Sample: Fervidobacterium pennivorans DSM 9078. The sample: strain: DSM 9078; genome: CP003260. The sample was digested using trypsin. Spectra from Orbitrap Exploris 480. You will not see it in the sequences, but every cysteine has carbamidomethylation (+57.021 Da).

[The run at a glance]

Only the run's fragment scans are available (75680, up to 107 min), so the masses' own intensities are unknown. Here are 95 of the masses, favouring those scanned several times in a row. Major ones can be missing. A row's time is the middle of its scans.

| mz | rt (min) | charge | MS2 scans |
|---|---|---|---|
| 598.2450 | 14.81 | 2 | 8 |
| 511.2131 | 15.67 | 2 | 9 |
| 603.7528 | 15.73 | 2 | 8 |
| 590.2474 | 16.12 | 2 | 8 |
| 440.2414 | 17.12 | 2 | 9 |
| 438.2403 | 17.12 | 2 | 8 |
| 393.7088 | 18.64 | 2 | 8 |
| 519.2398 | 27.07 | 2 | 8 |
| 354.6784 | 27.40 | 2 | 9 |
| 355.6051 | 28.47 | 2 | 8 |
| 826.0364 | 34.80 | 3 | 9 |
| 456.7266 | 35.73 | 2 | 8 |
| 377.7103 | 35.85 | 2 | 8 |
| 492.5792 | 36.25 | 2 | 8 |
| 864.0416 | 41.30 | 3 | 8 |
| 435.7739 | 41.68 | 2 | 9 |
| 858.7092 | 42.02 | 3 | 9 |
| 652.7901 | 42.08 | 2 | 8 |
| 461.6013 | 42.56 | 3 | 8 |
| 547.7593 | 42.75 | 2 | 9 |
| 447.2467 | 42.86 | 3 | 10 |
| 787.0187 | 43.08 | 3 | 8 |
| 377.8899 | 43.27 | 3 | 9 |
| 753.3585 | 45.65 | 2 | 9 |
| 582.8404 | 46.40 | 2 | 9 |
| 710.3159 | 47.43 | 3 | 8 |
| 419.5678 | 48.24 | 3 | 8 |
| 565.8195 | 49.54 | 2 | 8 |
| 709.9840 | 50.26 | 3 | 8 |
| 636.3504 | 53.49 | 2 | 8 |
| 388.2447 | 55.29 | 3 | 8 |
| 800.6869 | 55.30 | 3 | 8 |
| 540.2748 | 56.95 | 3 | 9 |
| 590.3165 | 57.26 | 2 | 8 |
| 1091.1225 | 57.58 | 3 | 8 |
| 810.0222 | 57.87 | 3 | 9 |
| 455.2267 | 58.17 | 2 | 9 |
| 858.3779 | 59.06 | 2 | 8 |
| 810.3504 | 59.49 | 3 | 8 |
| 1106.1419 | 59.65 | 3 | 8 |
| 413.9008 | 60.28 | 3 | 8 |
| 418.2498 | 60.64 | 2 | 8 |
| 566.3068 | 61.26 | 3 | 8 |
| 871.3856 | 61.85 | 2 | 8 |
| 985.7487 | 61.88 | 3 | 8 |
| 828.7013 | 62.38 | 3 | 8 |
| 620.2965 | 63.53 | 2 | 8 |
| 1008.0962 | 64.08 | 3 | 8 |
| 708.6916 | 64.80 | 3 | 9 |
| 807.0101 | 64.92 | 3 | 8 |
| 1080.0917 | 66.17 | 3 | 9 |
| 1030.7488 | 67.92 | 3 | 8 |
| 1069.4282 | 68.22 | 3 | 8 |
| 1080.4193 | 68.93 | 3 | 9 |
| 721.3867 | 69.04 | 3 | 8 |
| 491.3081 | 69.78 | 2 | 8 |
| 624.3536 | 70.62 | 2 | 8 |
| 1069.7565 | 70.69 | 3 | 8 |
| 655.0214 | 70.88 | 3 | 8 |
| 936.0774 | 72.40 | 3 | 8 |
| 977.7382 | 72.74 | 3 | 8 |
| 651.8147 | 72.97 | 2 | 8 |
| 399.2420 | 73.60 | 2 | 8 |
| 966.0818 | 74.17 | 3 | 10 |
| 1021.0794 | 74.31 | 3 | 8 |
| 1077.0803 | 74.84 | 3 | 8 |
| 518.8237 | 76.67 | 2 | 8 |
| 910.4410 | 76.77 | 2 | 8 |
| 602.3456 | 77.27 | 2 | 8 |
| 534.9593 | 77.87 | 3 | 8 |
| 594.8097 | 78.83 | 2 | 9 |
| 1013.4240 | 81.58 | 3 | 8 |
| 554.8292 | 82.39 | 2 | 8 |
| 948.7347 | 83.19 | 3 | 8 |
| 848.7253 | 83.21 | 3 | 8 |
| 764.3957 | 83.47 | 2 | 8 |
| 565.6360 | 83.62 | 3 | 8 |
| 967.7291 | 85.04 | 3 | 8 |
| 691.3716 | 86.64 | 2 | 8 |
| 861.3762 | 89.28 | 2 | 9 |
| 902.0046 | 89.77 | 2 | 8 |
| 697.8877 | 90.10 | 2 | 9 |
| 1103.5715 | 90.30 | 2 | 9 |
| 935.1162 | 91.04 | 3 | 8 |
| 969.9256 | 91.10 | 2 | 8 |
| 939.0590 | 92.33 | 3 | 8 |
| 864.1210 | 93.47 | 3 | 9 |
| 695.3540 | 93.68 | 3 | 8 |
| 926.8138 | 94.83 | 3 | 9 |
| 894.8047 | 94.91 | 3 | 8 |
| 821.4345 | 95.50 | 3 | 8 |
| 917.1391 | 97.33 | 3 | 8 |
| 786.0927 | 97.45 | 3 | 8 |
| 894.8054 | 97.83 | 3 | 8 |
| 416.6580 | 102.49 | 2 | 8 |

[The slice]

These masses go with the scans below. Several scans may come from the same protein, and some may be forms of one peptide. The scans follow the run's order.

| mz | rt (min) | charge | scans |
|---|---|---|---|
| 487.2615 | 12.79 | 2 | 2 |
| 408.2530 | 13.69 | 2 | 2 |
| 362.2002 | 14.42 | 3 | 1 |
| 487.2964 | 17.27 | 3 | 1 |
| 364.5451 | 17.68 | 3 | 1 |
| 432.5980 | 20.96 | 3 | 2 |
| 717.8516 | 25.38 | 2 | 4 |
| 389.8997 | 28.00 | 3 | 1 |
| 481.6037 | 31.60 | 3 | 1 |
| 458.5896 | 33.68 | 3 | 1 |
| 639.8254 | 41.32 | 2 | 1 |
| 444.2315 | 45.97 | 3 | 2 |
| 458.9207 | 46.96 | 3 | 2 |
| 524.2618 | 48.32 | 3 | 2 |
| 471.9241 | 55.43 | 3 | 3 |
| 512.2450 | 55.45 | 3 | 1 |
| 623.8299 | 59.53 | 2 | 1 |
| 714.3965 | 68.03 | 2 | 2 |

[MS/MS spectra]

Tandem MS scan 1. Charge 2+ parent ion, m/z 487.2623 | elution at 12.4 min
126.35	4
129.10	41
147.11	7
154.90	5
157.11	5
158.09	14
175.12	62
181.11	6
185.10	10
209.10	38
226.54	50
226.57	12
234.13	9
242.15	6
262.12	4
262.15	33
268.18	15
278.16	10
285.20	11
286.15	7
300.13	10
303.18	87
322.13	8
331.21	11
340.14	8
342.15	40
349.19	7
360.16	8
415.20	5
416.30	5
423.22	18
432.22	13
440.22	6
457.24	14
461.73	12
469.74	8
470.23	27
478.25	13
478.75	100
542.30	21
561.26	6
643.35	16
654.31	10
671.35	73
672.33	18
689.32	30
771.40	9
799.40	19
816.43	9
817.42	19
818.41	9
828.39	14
Candidates:
* KRQEEQR, near certain, 99%
From: Large ribosomal subunit protein bL9 (rplI, H9UDB2)
Peak annotations: y1-H2O = 157.11 | y1-NH3 = 158.09 | y1 = 175.12 | b2-NH3 = 268.18 | b2 = 285.20 | y2-NH3 = 286.15 | y2 = 303.18 | y3-NH3 = 415.20 | y6²⁺ = 423.22 | y3 = 432.22 | p-H2O²⁺ = 478.25 | p-NH3²⁺ = 478.75 | b4 = 542.30 | y4 = 561.26 | a5 = 643.35 | b5-NH3 = 654.31 | b5 = 671.35 | y5 = 689.32 | b6 = 799.40 | y6-NH3 = 828.39

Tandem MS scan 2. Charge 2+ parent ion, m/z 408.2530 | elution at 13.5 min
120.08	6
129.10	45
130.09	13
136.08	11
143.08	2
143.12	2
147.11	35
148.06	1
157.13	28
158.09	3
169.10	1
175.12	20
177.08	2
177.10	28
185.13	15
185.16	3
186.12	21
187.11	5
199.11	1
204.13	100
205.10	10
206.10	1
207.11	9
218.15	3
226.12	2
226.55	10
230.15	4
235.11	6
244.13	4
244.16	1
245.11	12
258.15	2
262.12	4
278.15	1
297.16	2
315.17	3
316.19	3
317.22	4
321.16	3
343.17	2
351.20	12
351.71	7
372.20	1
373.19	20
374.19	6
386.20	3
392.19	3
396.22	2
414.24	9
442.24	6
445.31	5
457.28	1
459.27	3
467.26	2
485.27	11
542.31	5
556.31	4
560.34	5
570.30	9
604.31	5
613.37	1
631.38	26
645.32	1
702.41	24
Candidates:
* LAADKVAK, near certain, 99%
From: Small ribosomal subunit protein uS11 (rpsK, H9UD71)
Peak annotations: y1-H2O = 129.10 | y1-NH3 = 130.09 | y1 = 147.11 | a2 = 157.13 | b2 = 185.13 | y2 = 218.15 | internal-ADK = 315.17 | y6²⁺ = 316.19 | y3 = 317.22 | y7²⁺ = 351.71 | internal-AADK = 386.20 | internal-ADKV = 414.24 | y4 = 445.31 | y5 = 560.34 | y6-H2O = 613.37 | y6 = 631.38 | y7 = 702.41

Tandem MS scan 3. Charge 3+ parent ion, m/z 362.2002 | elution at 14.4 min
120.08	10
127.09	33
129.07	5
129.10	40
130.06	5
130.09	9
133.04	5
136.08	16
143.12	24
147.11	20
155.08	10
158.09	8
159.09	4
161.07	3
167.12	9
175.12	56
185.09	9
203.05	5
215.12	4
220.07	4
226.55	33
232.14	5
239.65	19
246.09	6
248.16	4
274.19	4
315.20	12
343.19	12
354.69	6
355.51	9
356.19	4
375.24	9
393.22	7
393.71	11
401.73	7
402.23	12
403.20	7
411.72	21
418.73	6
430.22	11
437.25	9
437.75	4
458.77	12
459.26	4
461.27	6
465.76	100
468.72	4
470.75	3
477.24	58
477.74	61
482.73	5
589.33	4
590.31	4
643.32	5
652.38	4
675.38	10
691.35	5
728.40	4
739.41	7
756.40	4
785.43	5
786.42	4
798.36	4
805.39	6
Candidates:
* GPGAGRETAIR, near certain, 99%
From: Small ribosomal subunit protein uS11 (rpsK, H9UD71)
Peak annotations: a2 = 127.09 | b2 = 155.08 | y1-NH3 = 158.09 | y1 = 175.12 | y10³⁺ = 343.19 | p-H2O³⁺ = 356.19 | y7-NH3²⁺ = 393.22 | y7²⁺ = 401.73 | y8²⁺ = 437.25 | y9²⁺ = 465.76 | y5 = 589.33 | y6-NH3 = 728.40 | y7-NH3 = 785.43

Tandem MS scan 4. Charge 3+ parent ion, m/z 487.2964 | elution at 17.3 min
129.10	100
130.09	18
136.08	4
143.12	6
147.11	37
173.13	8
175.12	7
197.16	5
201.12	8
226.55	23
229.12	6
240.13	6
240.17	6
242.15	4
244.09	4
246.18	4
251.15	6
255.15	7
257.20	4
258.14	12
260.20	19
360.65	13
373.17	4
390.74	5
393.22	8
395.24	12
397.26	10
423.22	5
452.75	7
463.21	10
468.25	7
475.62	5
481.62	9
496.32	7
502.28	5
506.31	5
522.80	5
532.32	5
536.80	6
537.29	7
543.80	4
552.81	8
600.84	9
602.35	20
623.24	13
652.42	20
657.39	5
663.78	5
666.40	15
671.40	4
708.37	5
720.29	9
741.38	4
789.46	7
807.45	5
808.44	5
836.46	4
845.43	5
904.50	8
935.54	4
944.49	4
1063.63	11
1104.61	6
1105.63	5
Candidates:
* KKVTVDHGVVHIK, near certain, 99%
From: Small ribosomal subunit protein uS11 (rpsK, H9UD71)
Peak annotations: b2²⁺ = 129.10 | y1-NH3 = 130.09 | y1 = 147.11 | internal-VT-CO = 173.13 | internal-VT = 201.12 | b2-NH3 = 240.17 | internal-HI = 251.15 | b2 = 257.20 | y2 = 260.20 | internal-HGVV = 393.22 | y7²⁺ = 395.24 | y3 = 397.26 | y8²⁺ = 452.75 | p-NH3³⁺ = 481.62 | y4 = 496.32 | y9²⁺ = 502.28 | b10²⁺ = 532.32 | y10-H2O²⁺ = 543.80 | y10²⁺ = 552.81 | b11²⁺ = 600.84 | y11²⁺ = 602.35 | y6 = 652.42 | b12²⁺ = 657.39 | y12²⁺ = 666.40 | b6 = 671.40 | y7 = 789.46 | y8 = 904.50 | b10 = 1063.63 | y10 = 1104.61

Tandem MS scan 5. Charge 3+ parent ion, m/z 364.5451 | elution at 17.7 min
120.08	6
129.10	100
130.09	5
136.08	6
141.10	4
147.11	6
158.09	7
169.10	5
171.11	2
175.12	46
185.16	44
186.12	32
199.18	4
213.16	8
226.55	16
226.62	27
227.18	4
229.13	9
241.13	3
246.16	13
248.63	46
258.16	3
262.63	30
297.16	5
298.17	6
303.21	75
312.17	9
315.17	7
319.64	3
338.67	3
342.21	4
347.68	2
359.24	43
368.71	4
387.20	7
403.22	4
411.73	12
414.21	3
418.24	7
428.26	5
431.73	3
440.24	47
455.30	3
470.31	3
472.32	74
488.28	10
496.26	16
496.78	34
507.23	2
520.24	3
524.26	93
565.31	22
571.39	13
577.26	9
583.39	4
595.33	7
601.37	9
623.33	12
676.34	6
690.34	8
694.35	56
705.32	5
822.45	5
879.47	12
Candidates:
* VLGKEFDKR, near certain, 99%
From: Large ribosomal subunit protein bL9 (rplI, H9UDB2)
Peak annotations: immonium F = 120.08 | y1-NH3 = 158.09 | y1 = 175.12 | a2 = 185.16 | b2 = 213.16 | internal-GKE-H2O = 297.16 | y2 = 303.21 | internal-GKE = 315.17 | y5-H2O²⁺ = 338.67 | y5²⁺ = 347.68 | y6-NH3²⁺ = 403.22 | y6²⁺ = 411.73 | y3 = 418.24 | y7-NH3²⁺ = 431.73 | y7²⁺ = 440.24 | y8²⁺ = 496.78 | internal-KEFD = 520.24 | y4 = 565.31 | y5-H2O = 676.34 | y5 = 694.35 | y6 = 822.45 | y7 = 879.47

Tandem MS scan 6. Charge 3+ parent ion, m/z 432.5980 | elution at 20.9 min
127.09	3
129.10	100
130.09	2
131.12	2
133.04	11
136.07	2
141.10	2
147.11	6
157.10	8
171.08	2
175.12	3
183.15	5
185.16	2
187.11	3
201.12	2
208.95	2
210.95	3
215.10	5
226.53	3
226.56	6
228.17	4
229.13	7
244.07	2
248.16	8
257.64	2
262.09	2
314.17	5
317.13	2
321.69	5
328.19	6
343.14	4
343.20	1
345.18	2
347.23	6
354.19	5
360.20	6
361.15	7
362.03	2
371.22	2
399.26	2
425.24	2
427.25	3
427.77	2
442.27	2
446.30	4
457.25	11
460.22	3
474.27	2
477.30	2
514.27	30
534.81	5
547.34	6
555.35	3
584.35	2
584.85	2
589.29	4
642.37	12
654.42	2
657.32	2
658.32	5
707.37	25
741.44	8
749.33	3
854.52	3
Candidates:
* KVDVIVKGPGAGR, near certain, 99%
From: Small ribosomal subunit protein uS11 (rpsK, H9UD71)
Peak annotations: y1 = 175.12 | b2 = 228.17 | y5²⁺ = 229.13 | y6²⁺ = 257.64 | internal-VDV = 314.17 | y7²⁺ = 321.69 | internal-DVI = 328.19 | b3 = 343.20 | y4 = 360.20 | y8²⁺ = 371.22 | b4-NH3 = 425.24 | internal-VDVI = 427.25 | y9²⁺ = 427.77 | b4 = 442.27 | y5 = 457.25 | y10²⁺ = 477.30 | y6 = 514.27 | y11²⁺ = 534.81 | b5 = 555.35 | y12²⁺ = 584.35 | y12²⁺ isotope = 584.85 | y7 = 642.37 | b6 = 654.42 | y8 = 741.44 | y9 = 854.52
Likely co-fragmented peptide: GVCTVVTK, charge 2, m/z 432.24; its peaks: y1 = 147.11 | b2 = 157.10 | y2 = 248.16 | b3 = 317.13 | y3 = 347.23 | y4 = 446.30 | y5 = 547.34 | y6 = 707.37

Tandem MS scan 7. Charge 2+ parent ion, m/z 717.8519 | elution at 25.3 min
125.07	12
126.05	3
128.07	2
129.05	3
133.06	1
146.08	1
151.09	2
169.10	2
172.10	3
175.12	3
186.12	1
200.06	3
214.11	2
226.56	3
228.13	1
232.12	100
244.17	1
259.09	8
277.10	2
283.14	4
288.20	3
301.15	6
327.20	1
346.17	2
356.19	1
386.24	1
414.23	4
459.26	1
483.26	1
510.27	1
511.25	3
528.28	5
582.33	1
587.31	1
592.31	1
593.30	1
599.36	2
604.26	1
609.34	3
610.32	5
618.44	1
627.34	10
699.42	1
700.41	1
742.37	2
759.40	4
Candidates: no confident match

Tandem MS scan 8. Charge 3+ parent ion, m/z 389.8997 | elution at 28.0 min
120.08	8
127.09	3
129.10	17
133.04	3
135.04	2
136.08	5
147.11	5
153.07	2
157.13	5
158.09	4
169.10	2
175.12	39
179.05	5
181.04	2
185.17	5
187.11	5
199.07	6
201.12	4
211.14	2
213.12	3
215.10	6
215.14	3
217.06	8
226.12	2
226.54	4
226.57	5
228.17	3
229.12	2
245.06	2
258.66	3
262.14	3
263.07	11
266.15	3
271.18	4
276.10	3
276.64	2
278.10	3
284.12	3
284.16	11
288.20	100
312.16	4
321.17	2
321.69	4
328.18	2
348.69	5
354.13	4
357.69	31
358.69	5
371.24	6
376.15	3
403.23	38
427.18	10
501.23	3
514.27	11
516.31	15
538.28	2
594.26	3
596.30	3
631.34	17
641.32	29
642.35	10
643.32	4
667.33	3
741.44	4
Compared with scan 6, this peptide measures about 128.09 Da lighter. The peaks in common include that scan's y1, y6, y7²⁺ and y8. Moved by the same mass: that scan's b3 to 215.10 (b2 here).
Candidates:
* VDVIVKGPGAGR, very likely, 90%
From: Small ribosomal subunit protein uS11 (rpsK, H9UD71)
Peak annotations: y1-NH3 = 158.09 | y1 = 175.12 | a2 = 187.11 | b2 = 215.10 | y7²⁺ = 321.69 | y6 = 514.27 | y8 = 741.44

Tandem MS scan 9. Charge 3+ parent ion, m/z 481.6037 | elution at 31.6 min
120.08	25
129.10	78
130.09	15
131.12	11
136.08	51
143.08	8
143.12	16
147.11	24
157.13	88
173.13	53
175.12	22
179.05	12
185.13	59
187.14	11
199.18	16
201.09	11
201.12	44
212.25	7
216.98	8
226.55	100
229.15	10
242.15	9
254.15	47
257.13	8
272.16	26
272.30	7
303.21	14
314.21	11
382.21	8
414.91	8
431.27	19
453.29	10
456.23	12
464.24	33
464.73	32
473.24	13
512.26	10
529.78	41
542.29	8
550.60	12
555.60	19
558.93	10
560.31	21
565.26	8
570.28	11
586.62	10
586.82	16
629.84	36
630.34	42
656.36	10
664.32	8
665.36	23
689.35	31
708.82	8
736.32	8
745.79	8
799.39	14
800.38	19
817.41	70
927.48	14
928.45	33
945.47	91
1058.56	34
Candidates:
* LASLIQQEEQRK, near certain, 99%
From: Glycosidase (Ferpe_1926, H9UEN2)
Peak annotations: y1-H2O = 129.10 | y1-NH3 = 130.09 | y1 = 147.11 | a2 = 157.13 | internal-SL-CO = 173.13 | b2 = 185.13 | internal-SL = 201.12 | internal-IQ = 242.15 | b3-H2O = 254.15 | internal-QQ = 257.13 | b3 = 272.16 | y2 = 303.21 | internal-SLI = 314.21 | y3 = 431.27 | y7-H2O²⁺ = 464.24 | y7-NH3²⁺ = 464.73 | y7²⁺ = 473.24 | y8²⁺ = 529.78 | y4 = 560.31 | y10²⁺ = 629.84 | y10²⁺ isotope = 630.34 | y11-H2O²⁺ = 656.36 | y11²⁺ = 665.36 | y5 = 689.35 | y6-NH3 = 800.38 | y6 = 817.41 | y7-H2O = 927.48 | y7-NH3 = 928.45 | y7 = 945.47 | y8 = 1058.56

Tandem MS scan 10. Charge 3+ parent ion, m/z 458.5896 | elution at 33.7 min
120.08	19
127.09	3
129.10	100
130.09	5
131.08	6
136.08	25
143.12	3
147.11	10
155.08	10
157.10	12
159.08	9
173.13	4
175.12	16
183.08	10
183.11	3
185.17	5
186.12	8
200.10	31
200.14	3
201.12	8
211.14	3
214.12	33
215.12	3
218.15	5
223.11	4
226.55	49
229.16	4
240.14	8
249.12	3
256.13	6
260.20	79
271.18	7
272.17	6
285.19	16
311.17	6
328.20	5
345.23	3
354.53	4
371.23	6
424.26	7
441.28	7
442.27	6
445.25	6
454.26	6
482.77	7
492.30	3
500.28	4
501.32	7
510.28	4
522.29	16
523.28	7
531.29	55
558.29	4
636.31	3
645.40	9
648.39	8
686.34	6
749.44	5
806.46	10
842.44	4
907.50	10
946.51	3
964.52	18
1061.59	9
Candidates:
* VGGVPGTGTFTKPR, likely, 75%
Peak annotations: immonium F = 120.08 | internal-PG-CO = 127.09 | a2 = 129.10 | internal-GT-CO = 131.08 | internal-PG = 155.08 | b2 = 157.10 | internal-GT = 159.08 | y1 = 175.12 | a3 = 186.12 | b3 = 214.12 | internal-TF = 249.12 | internal-PGT = 256.13 | y2 = 272.17 | internal-GGVP = 311.17 | y8-H2O²⁺ = 445.25 | y8²⁺ = 454.26 | y9²⁺ = 482.77 | y4 = 501.32 | y10-H2O²⁺ = 522.29 | y10²⁺ = 531.29 | y5 = 648.39 | y6 = 749.44 | y7 = 806.46 | y8 = 907.50 | y9-H2O = 946.51 | y9 = 964.52 | y10 = 1061.59

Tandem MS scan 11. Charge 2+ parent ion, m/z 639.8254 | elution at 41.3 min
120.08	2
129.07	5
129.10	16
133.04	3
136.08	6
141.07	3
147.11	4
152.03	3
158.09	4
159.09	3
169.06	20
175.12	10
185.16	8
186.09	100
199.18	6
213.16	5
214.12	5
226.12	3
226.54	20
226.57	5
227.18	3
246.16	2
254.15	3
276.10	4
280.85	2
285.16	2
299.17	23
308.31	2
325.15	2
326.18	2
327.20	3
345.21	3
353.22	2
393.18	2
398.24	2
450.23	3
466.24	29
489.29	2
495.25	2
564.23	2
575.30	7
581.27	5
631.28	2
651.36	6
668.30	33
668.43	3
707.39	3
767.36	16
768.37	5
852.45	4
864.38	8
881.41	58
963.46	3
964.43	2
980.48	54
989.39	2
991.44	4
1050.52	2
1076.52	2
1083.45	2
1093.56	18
Candidates:
* GQIVNVSDGYAR, near certain, 99%
From: Large ribosomal subunit protein bL9 (rplI, H9UDB2)
Peak annotations: immonium Y = 136.08 | a2 = 158.09 | b2-NH3 = 169.06 | y1 = 175.12 | internal-IV-CO = 185.16 | b2 = 186.09 | internal-IV = 213.16 | internal-VN = 214.12 | y2 = 246.16 | b3 = 299.17 | internal-IVN = 327.20 | b4 = 398.24 | y4 = 466.24 | b5-NH3 = 495.25 | y5 = 581.27 | y6 = 668.30 | y7 = 767.36 | y8-NH3 = 864.38 | y8 = 881.41 | y9-NH3 = 963.46 | y9 = 980.48 | y10 = 1093.56

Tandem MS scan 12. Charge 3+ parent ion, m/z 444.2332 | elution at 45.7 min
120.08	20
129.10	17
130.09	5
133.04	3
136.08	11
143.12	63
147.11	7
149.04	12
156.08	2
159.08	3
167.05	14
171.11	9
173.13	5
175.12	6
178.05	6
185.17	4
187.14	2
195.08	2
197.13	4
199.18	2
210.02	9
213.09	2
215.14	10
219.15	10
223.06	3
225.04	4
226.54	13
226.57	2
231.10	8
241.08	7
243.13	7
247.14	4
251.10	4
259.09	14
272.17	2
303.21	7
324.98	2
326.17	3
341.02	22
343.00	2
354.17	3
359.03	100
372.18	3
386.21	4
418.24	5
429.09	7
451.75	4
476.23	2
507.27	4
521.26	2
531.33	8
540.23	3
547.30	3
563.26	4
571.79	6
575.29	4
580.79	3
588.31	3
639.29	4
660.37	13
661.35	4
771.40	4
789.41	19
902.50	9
Candidates:
* (ac)-EKEEDIELRK, long shot, 15%
* EK(ac)EEDIELRK, long shot, 10%
From: Pyrrolo-quinoline quinone repeat domain-containing protein (JM64_05935, A0A172T3F1), if the peptide is right
Peak annotations, taking the likeliest candidate: y1-H2O = 129.10 | y1-NH3 = 130.09 | y1 = 147.11 | y2 = 303.21 | y7²⁺ = 451.75 | y8-H2O²⁺ = 507.27 | b4-H2O = 540.23 | y7 = 902.50

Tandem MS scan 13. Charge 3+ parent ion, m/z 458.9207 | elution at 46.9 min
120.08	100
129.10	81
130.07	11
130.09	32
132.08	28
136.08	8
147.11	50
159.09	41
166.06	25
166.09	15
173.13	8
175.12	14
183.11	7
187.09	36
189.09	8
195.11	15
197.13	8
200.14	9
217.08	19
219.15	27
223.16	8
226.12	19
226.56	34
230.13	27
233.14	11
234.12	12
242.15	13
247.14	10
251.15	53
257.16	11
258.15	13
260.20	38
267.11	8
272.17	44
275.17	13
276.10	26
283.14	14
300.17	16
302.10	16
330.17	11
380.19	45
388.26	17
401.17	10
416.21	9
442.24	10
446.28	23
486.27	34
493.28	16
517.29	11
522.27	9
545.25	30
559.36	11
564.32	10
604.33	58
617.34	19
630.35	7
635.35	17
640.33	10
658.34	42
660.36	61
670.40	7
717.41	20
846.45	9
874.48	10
Candidates:
* KASEELLSELQK, near certain, 99%
From: Large ribosomal subunit protein bL9 (rplI, H9UDB2)
Peak annotations: y1-H2O = 129.10 | y1-NH3 = 130.09 | y1 = 147.11 | b2-NH3 = 183.11 | b2 = 200.14 | y2-H2O = 257.16 | y2-NH3 = 258.15 | y2 = 275.17 | y3 = 388.26 | b4 = 416.21 | y4 = 517.29 | b5 = 545.25 | y5 = 604.33 | a6 = 630.35 | b6-H2O = 640.33 | b6 = 658.34 | y6 = 717.41

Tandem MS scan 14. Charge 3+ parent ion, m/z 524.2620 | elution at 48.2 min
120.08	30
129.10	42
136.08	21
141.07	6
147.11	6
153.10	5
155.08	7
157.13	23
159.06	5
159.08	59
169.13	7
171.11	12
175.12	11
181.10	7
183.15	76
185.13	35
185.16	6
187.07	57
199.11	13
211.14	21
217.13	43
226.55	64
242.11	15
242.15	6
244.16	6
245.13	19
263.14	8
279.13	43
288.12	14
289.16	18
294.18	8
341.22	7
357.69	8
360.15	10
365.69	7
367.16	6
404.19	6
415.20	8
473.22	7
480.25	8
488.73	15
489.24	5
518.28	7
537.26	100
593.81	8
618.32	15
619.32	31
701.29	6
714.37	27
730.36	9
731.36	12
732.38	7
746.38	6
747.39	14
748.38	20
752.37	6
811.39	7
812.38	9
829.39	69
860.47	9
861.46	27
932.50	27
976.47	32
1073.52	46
Candidates:
* DATPIPFN(deam)GCRPPK, near certain, 99%
From: Small ribosomal subunit protein uS11 (rpsK, H9UD71)
Peak annotations: immonium F = 120.08 | y1-H2O = 129.10 | y1 = 147.11 | a2 = 159.08 | y3²⁺ = 171.11 | internal-TP-H2O = 181.10 | internal-PI-CO = 183.15 | b2 = 187.07 | internal-TP = 199.11 | internal-PI = 211.14 | internal-PF-CO = 217.13 | y2 = 244.16 | internal-PF = 245.13 | b3 = 288.12 | y3 = 341.22 | y6²⁺ = 357.69 | internal-PFN(deam) = 360.15 | b4-H2O = 367.16 | y7²⁺ = 415.20 | b5-H2O = 480.25 | y8²⁺ = 488.73 | y9²⁺ = 537.26 | y10²⁺ = 593.81 | y6 = 714.37 | y7-NH3 = 812.38 | y7 = 829.39 | y8 = 976.47 | y9 = 1073.52

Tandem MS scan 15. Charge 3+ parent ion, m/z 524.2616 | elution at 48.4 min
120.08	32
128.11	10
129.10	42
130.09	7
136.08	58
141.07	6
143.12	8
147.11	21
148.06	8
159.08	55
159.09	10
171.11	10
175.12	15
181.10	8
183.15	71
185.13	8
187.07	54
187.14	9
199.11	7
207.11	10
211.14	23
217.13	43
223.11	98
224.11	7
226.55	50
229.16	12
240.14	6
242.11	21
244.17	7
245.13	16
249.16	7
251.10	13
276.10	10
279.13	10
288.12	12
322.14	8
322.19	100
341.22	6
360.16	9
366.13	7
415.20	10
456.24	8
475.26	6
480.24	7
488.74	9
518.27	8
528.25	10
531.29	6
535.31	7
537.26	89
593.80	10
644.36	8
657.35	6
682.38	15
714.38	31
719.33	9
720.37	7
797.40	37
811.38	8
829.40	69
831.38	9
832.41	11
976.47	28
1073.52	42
The same precursor as scan 14 and at about the same time. Recurring here: that scan's y6, y7, y7²⁺, y8, y8²⁺, y9, y9²⁺ and y10²⁺.
Candidates:
* DATPIPFN(deam)GCRPPK, near certain, 99%
From: Small ribosomal subunit protein uS11 (rpsK, H9UD71)
Peak annotations: immonium F = 120.08 | y1-H2O = 129.10 | y1-NH3 = 130.09 | y1 = 147.11 | a2 = 159.08 | y3²⁺ = 171.11 | b2 = 187.07 | y2 = 244.17 | b3 = 288.12 | y3 = 341.22 | internal-PFN(deam) = 360.16 | y7²⁺ = 415.20 | b5-H2O = 480.24 | y8²⁺ = 488.74 | y9²⁺ = 537.26 | y10²⁺ = 593.80 | y5 = 657.35 | y6 = 714.38 | y7 = 829.40 | y8 = 976.47 | y9 = 1073.52

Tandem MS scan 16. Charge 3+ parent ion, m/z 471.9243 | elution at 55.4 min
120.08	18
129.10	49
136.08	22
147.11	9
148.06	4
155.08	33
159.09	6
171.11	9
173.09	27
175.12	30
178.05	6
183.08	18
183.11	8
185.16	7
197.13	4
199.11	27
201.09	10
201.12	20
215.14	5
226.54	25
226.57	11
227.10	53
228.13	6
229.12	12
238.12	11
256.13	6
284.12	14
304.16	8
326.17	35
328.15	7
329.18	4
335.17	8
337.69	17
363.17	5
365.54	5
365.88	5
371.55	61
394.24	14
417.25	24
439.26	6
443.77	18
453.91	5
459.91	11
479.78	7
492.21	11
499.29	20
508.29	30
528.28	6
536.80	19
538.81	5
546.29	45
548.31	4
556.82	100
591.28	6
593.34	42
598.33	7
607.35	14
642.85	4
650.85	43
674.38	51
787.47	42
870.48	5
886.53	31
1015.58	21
Candidates:
* EATPEVIKELER, near certain, 99%
From: Large ribosomal subunit protein bL9 (rplI, H9UDB2)
Peak annotations: internal-TP-CO = 171.11 | a2 = 173.09 | y1 = 175.12 | b2-H2O = 183.08 | internal-TP = 199.11 | b2 = 201.09 | internal-EV-CO = 201.12 | internal-PE = 227.10 | internal-EV = 229.12 | b3-H2O = 284.12 | y2 = 304.16 | internal-PEV = 326.17 | internal-TPE = 328.15 | y5-NH3²⁺ = 329.18 | y5²⁺ = 337.69 | y9³⁺ = 371.55 | y6²⁺ = 394.24 | y3 = 417.25 | internal-PEVI = 439.26 | y7²⁺ = 443.77 | y8-H2O²⁺ = 499.29 | y8²⁺ = 508.29 | y4-H2O = 528.28 | y4 = 546.29 | y9-NH3²⁺ = 548.31 | y9²⁺ = 556.82 | y10-H2O²⁺ = 598.33 | y10²⁺ = 607.35 | y5 = 674.38 | y6 = 787.47 | y7 = 886.53 | y8 = 1015.58

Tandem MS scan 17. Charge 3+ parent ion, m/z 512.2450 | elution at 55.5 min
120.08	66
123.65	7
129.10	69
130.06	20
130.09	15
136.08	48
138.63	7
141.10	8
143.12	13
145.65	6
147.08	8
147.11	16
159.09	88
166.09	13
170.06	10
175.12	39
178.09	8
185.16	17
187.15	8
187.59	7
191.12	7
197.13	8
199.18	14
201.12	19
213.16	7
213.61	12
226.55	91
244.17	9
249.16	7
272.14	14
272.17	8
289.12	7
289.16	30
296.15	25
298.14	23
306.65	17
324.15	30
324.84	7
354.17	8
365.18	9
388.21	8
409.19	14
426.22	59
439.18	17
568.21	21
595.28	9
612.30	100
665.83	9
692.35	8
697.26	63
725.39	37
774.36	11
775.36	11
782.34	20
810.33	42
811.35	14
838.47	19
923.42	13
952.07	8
Candidates:
* HWDEELLWHNR, near certain, 99%
From: Glycosidase (Ferpe_1926, H9UEN2)
Peak annotations: immonium W = 159.09 | y1 = 175.12 | y3²⁺ = 213.61 | y2-NH3 = 272.14 | y2 = 289.16 | a2 = 296.15 | y4-NH3²⁺ = 298.14 | y4²⁺ = 306.65 | b2 = 324.15 | y3-NH3 = 409.19 | y3 = 426.22 | b3 = 439.18 | b4 = 568.21 | y4-NH3 = 595.28 | y4 = 612.30 | b5 = 697.26 | y5 = 725.39 | a6 = 782.34 | b6 = 810.33 | y6 = 838.47 | b7 = 923.42

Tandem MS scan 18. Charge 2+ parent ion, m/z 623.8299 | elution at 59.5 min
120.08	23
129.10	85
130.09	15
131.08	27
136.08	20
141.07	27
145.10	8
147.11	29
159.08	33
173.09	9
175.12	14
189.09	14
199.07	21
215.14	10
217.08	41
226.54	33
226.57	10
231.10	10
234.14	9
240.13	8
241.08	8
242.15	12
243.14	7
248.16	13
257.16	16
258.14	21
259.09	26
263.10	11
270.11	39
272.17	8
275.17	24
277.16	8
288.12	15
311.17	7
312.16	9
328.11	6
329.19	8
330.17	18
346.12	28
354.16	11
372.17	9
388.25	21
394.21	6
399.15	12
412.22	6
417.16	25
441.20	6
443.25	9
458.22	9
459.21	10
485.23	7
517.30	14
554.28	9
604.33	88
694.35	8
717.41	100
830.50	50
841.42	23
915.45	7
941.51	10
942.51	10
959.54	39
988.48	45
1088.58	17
Against scan 13, the neutral mass is about 128.10 Da lighter. Shared peaks include scan 13's y1, y2, y3, y4, y5 and y6. Shifted by that mass: scan 13's b4 to 288.12 (b3 here), b5 to 417.16 (b4 here).
Candidates:
* ASEELLSELQK, near certain, 99%
From: Large ribosomal subunit protein bL9 (rplI, H9UDB2)
Peak annotations: y1-H2O = 129.10 | y1-NH3 = 130.09 | a2 = 131.08 | b2-H2O = 141.07 | y1 = 147.11 | b2 = 159.08 | internal-SE-CO = 189.09 | internal-SE-H2O = 199.07 | internal-EL-CO = 215.14 | internal-SE = 217.08 | internal-EE-CO = 231.10 | internal-EE-H2O = 241.08 | internal-LQ = 242.15 | internal-EL = 243.14 | y2-H2O = 257.16 | y2-NH3 = 258.14 | internal-EE = 259.09 | b3-H2O = 270.11 | y2 = 275.17 | b3 = 288.12 | internal-LSE-H2O = 312.16 | internal-SEE-H2O = 328.11 | internal-LSE = 330.17 | internal-SEE = 346.12 | internal-EEL-H2O = 354.16 | internal-EEL = 372.17 | y3 = 388.25 | b4-H2O = 399.15 | b4 = 417.16 | internal-ELLS = 443.25 | internal-SELQ = 458.22 | internal-SEEL = 459.21 | y4 = 517.30 | y5 = 604.33 | y6 = 717.41 | y7 = 830.50 | y8-NH3 = 942.51 | y8 = 959.54 | y9 = 1088.58

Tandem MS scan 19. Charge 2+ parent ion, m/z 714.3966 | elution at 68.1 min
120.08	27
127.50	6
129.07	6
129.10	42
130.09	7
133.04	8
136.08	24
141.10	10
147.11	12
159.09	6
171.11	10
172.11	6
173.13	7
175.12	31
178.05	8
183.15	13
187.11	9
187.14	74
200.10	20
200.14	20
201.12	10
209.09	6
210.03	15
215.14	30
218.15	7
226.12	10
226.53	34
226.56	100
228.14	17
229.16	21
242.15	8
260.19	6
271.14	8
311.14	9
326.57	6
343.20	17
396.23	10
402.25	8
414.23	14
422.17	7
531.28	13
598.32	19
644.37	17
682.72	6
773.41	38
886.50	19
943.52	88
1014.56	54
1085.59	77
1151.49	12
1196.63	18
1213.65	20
Candidates:
* TLQAAGLEIENIR, near certain, 99%
From: Small ribosomal subunit protein uS11 (rpsK, H9UD71)
Peak annotations: internal-AG = 129.07 | internal-GL = 171.11 | internal-QA-CO = 172.11 | y1 = 175.12 | a2 = 187.14 | internal-QA = 200.10 | internal-NI-CO = 200.14 | b2 = 215.14 | internal-NI = 228.14 | internal-LQ = 242.15 | internal-QAA = 271.14 | b3 = 343.20 | b4-H2O = 396.23 | y3 = 402.25 | b4 = 414.23 | y4 = 531.28 | y11-H2O²⁺ = 598.32 | y5 = 644.37 | y6 = 773.41 | y7 = 886.50 | y8 = 943.52 | y9 = 1014.56 | y10 = 1085.59 | y11-NH3 = 1196.63 | y11 = 1213.65

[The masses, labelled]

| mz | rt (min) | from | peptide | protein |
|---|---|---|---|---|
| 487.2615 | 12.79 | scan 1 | KRQEEQR | rplI |
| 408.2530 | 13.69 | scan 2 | LAADKVAK | rpsK |
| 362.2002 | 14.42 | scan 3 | GPGAGRETAIR | rpsK |
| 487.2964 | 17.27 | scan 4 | KKVTVDHGVVHIK | rpsK |
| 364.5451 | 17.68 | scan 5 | VLGKEFDKR | rplI |
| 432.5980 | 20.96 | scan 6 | KVDVIVKGPGAGR | rpsK |
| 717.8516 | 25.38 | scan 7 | no label | - |
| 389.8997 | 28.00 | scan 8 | VDVIVKGPGAGR | rpsK |
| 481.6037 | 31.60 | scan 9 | LASLIQQEEQRK | Glycosidase (H9UEN2) |
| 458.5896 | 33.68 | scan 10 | VGGVPGTGTFTKPR (uncertain) | - |
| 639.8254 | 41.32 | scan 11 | GQIVNVSDGYAR | rplI |
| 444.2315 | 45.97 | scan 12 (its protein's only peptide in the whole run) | (ac)-EKEEDIELRK (only a guess) | Pyrrolo-quinoline quinone repeat domain-containing protein (A0A172T3F1), if the peptide is right (rests on one peptide) |
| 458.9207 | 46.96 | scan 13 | KASEELLSELQK | rplI |
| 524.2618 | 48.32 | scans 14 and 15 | DATPIPFN(deam)GCRPPK | rpsK |
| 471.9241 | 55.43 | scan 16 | EATPEVIKELER | rplI |
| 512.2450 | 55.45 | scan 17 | HWDEELLWHNR | Glycosidase (H9UEN2) |
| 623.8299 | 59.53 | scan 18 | ASEELLSELQK | rplI |
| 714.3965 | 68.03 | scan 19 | TLQAAGLEIENIR | rpsK |

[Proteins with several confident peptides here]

- Scans 1, 5, 11, 13, 16 and 18: 6 peptides of Large ribosomal subunit protein bL9 (rplI, H9UDB2). These scans cover residues 16-27, 38-49, 56-74 and 105-113 of its 150 residues.
- Scans 2, 3, 4, 6, 8, 14, 15 and 19: 7 peptides of Small ribosomal subunit protein uS11 (rpsK, H9UD71). These scans cover residues 12-24, 65-72 and 81-125 of its 129 residues.
- Scans 9 and 17: 2 peptides of Glycosidase (Ferpe_1926, H9UEN2). These scans cover residues 130-140 and 297-308 of its 454 residues.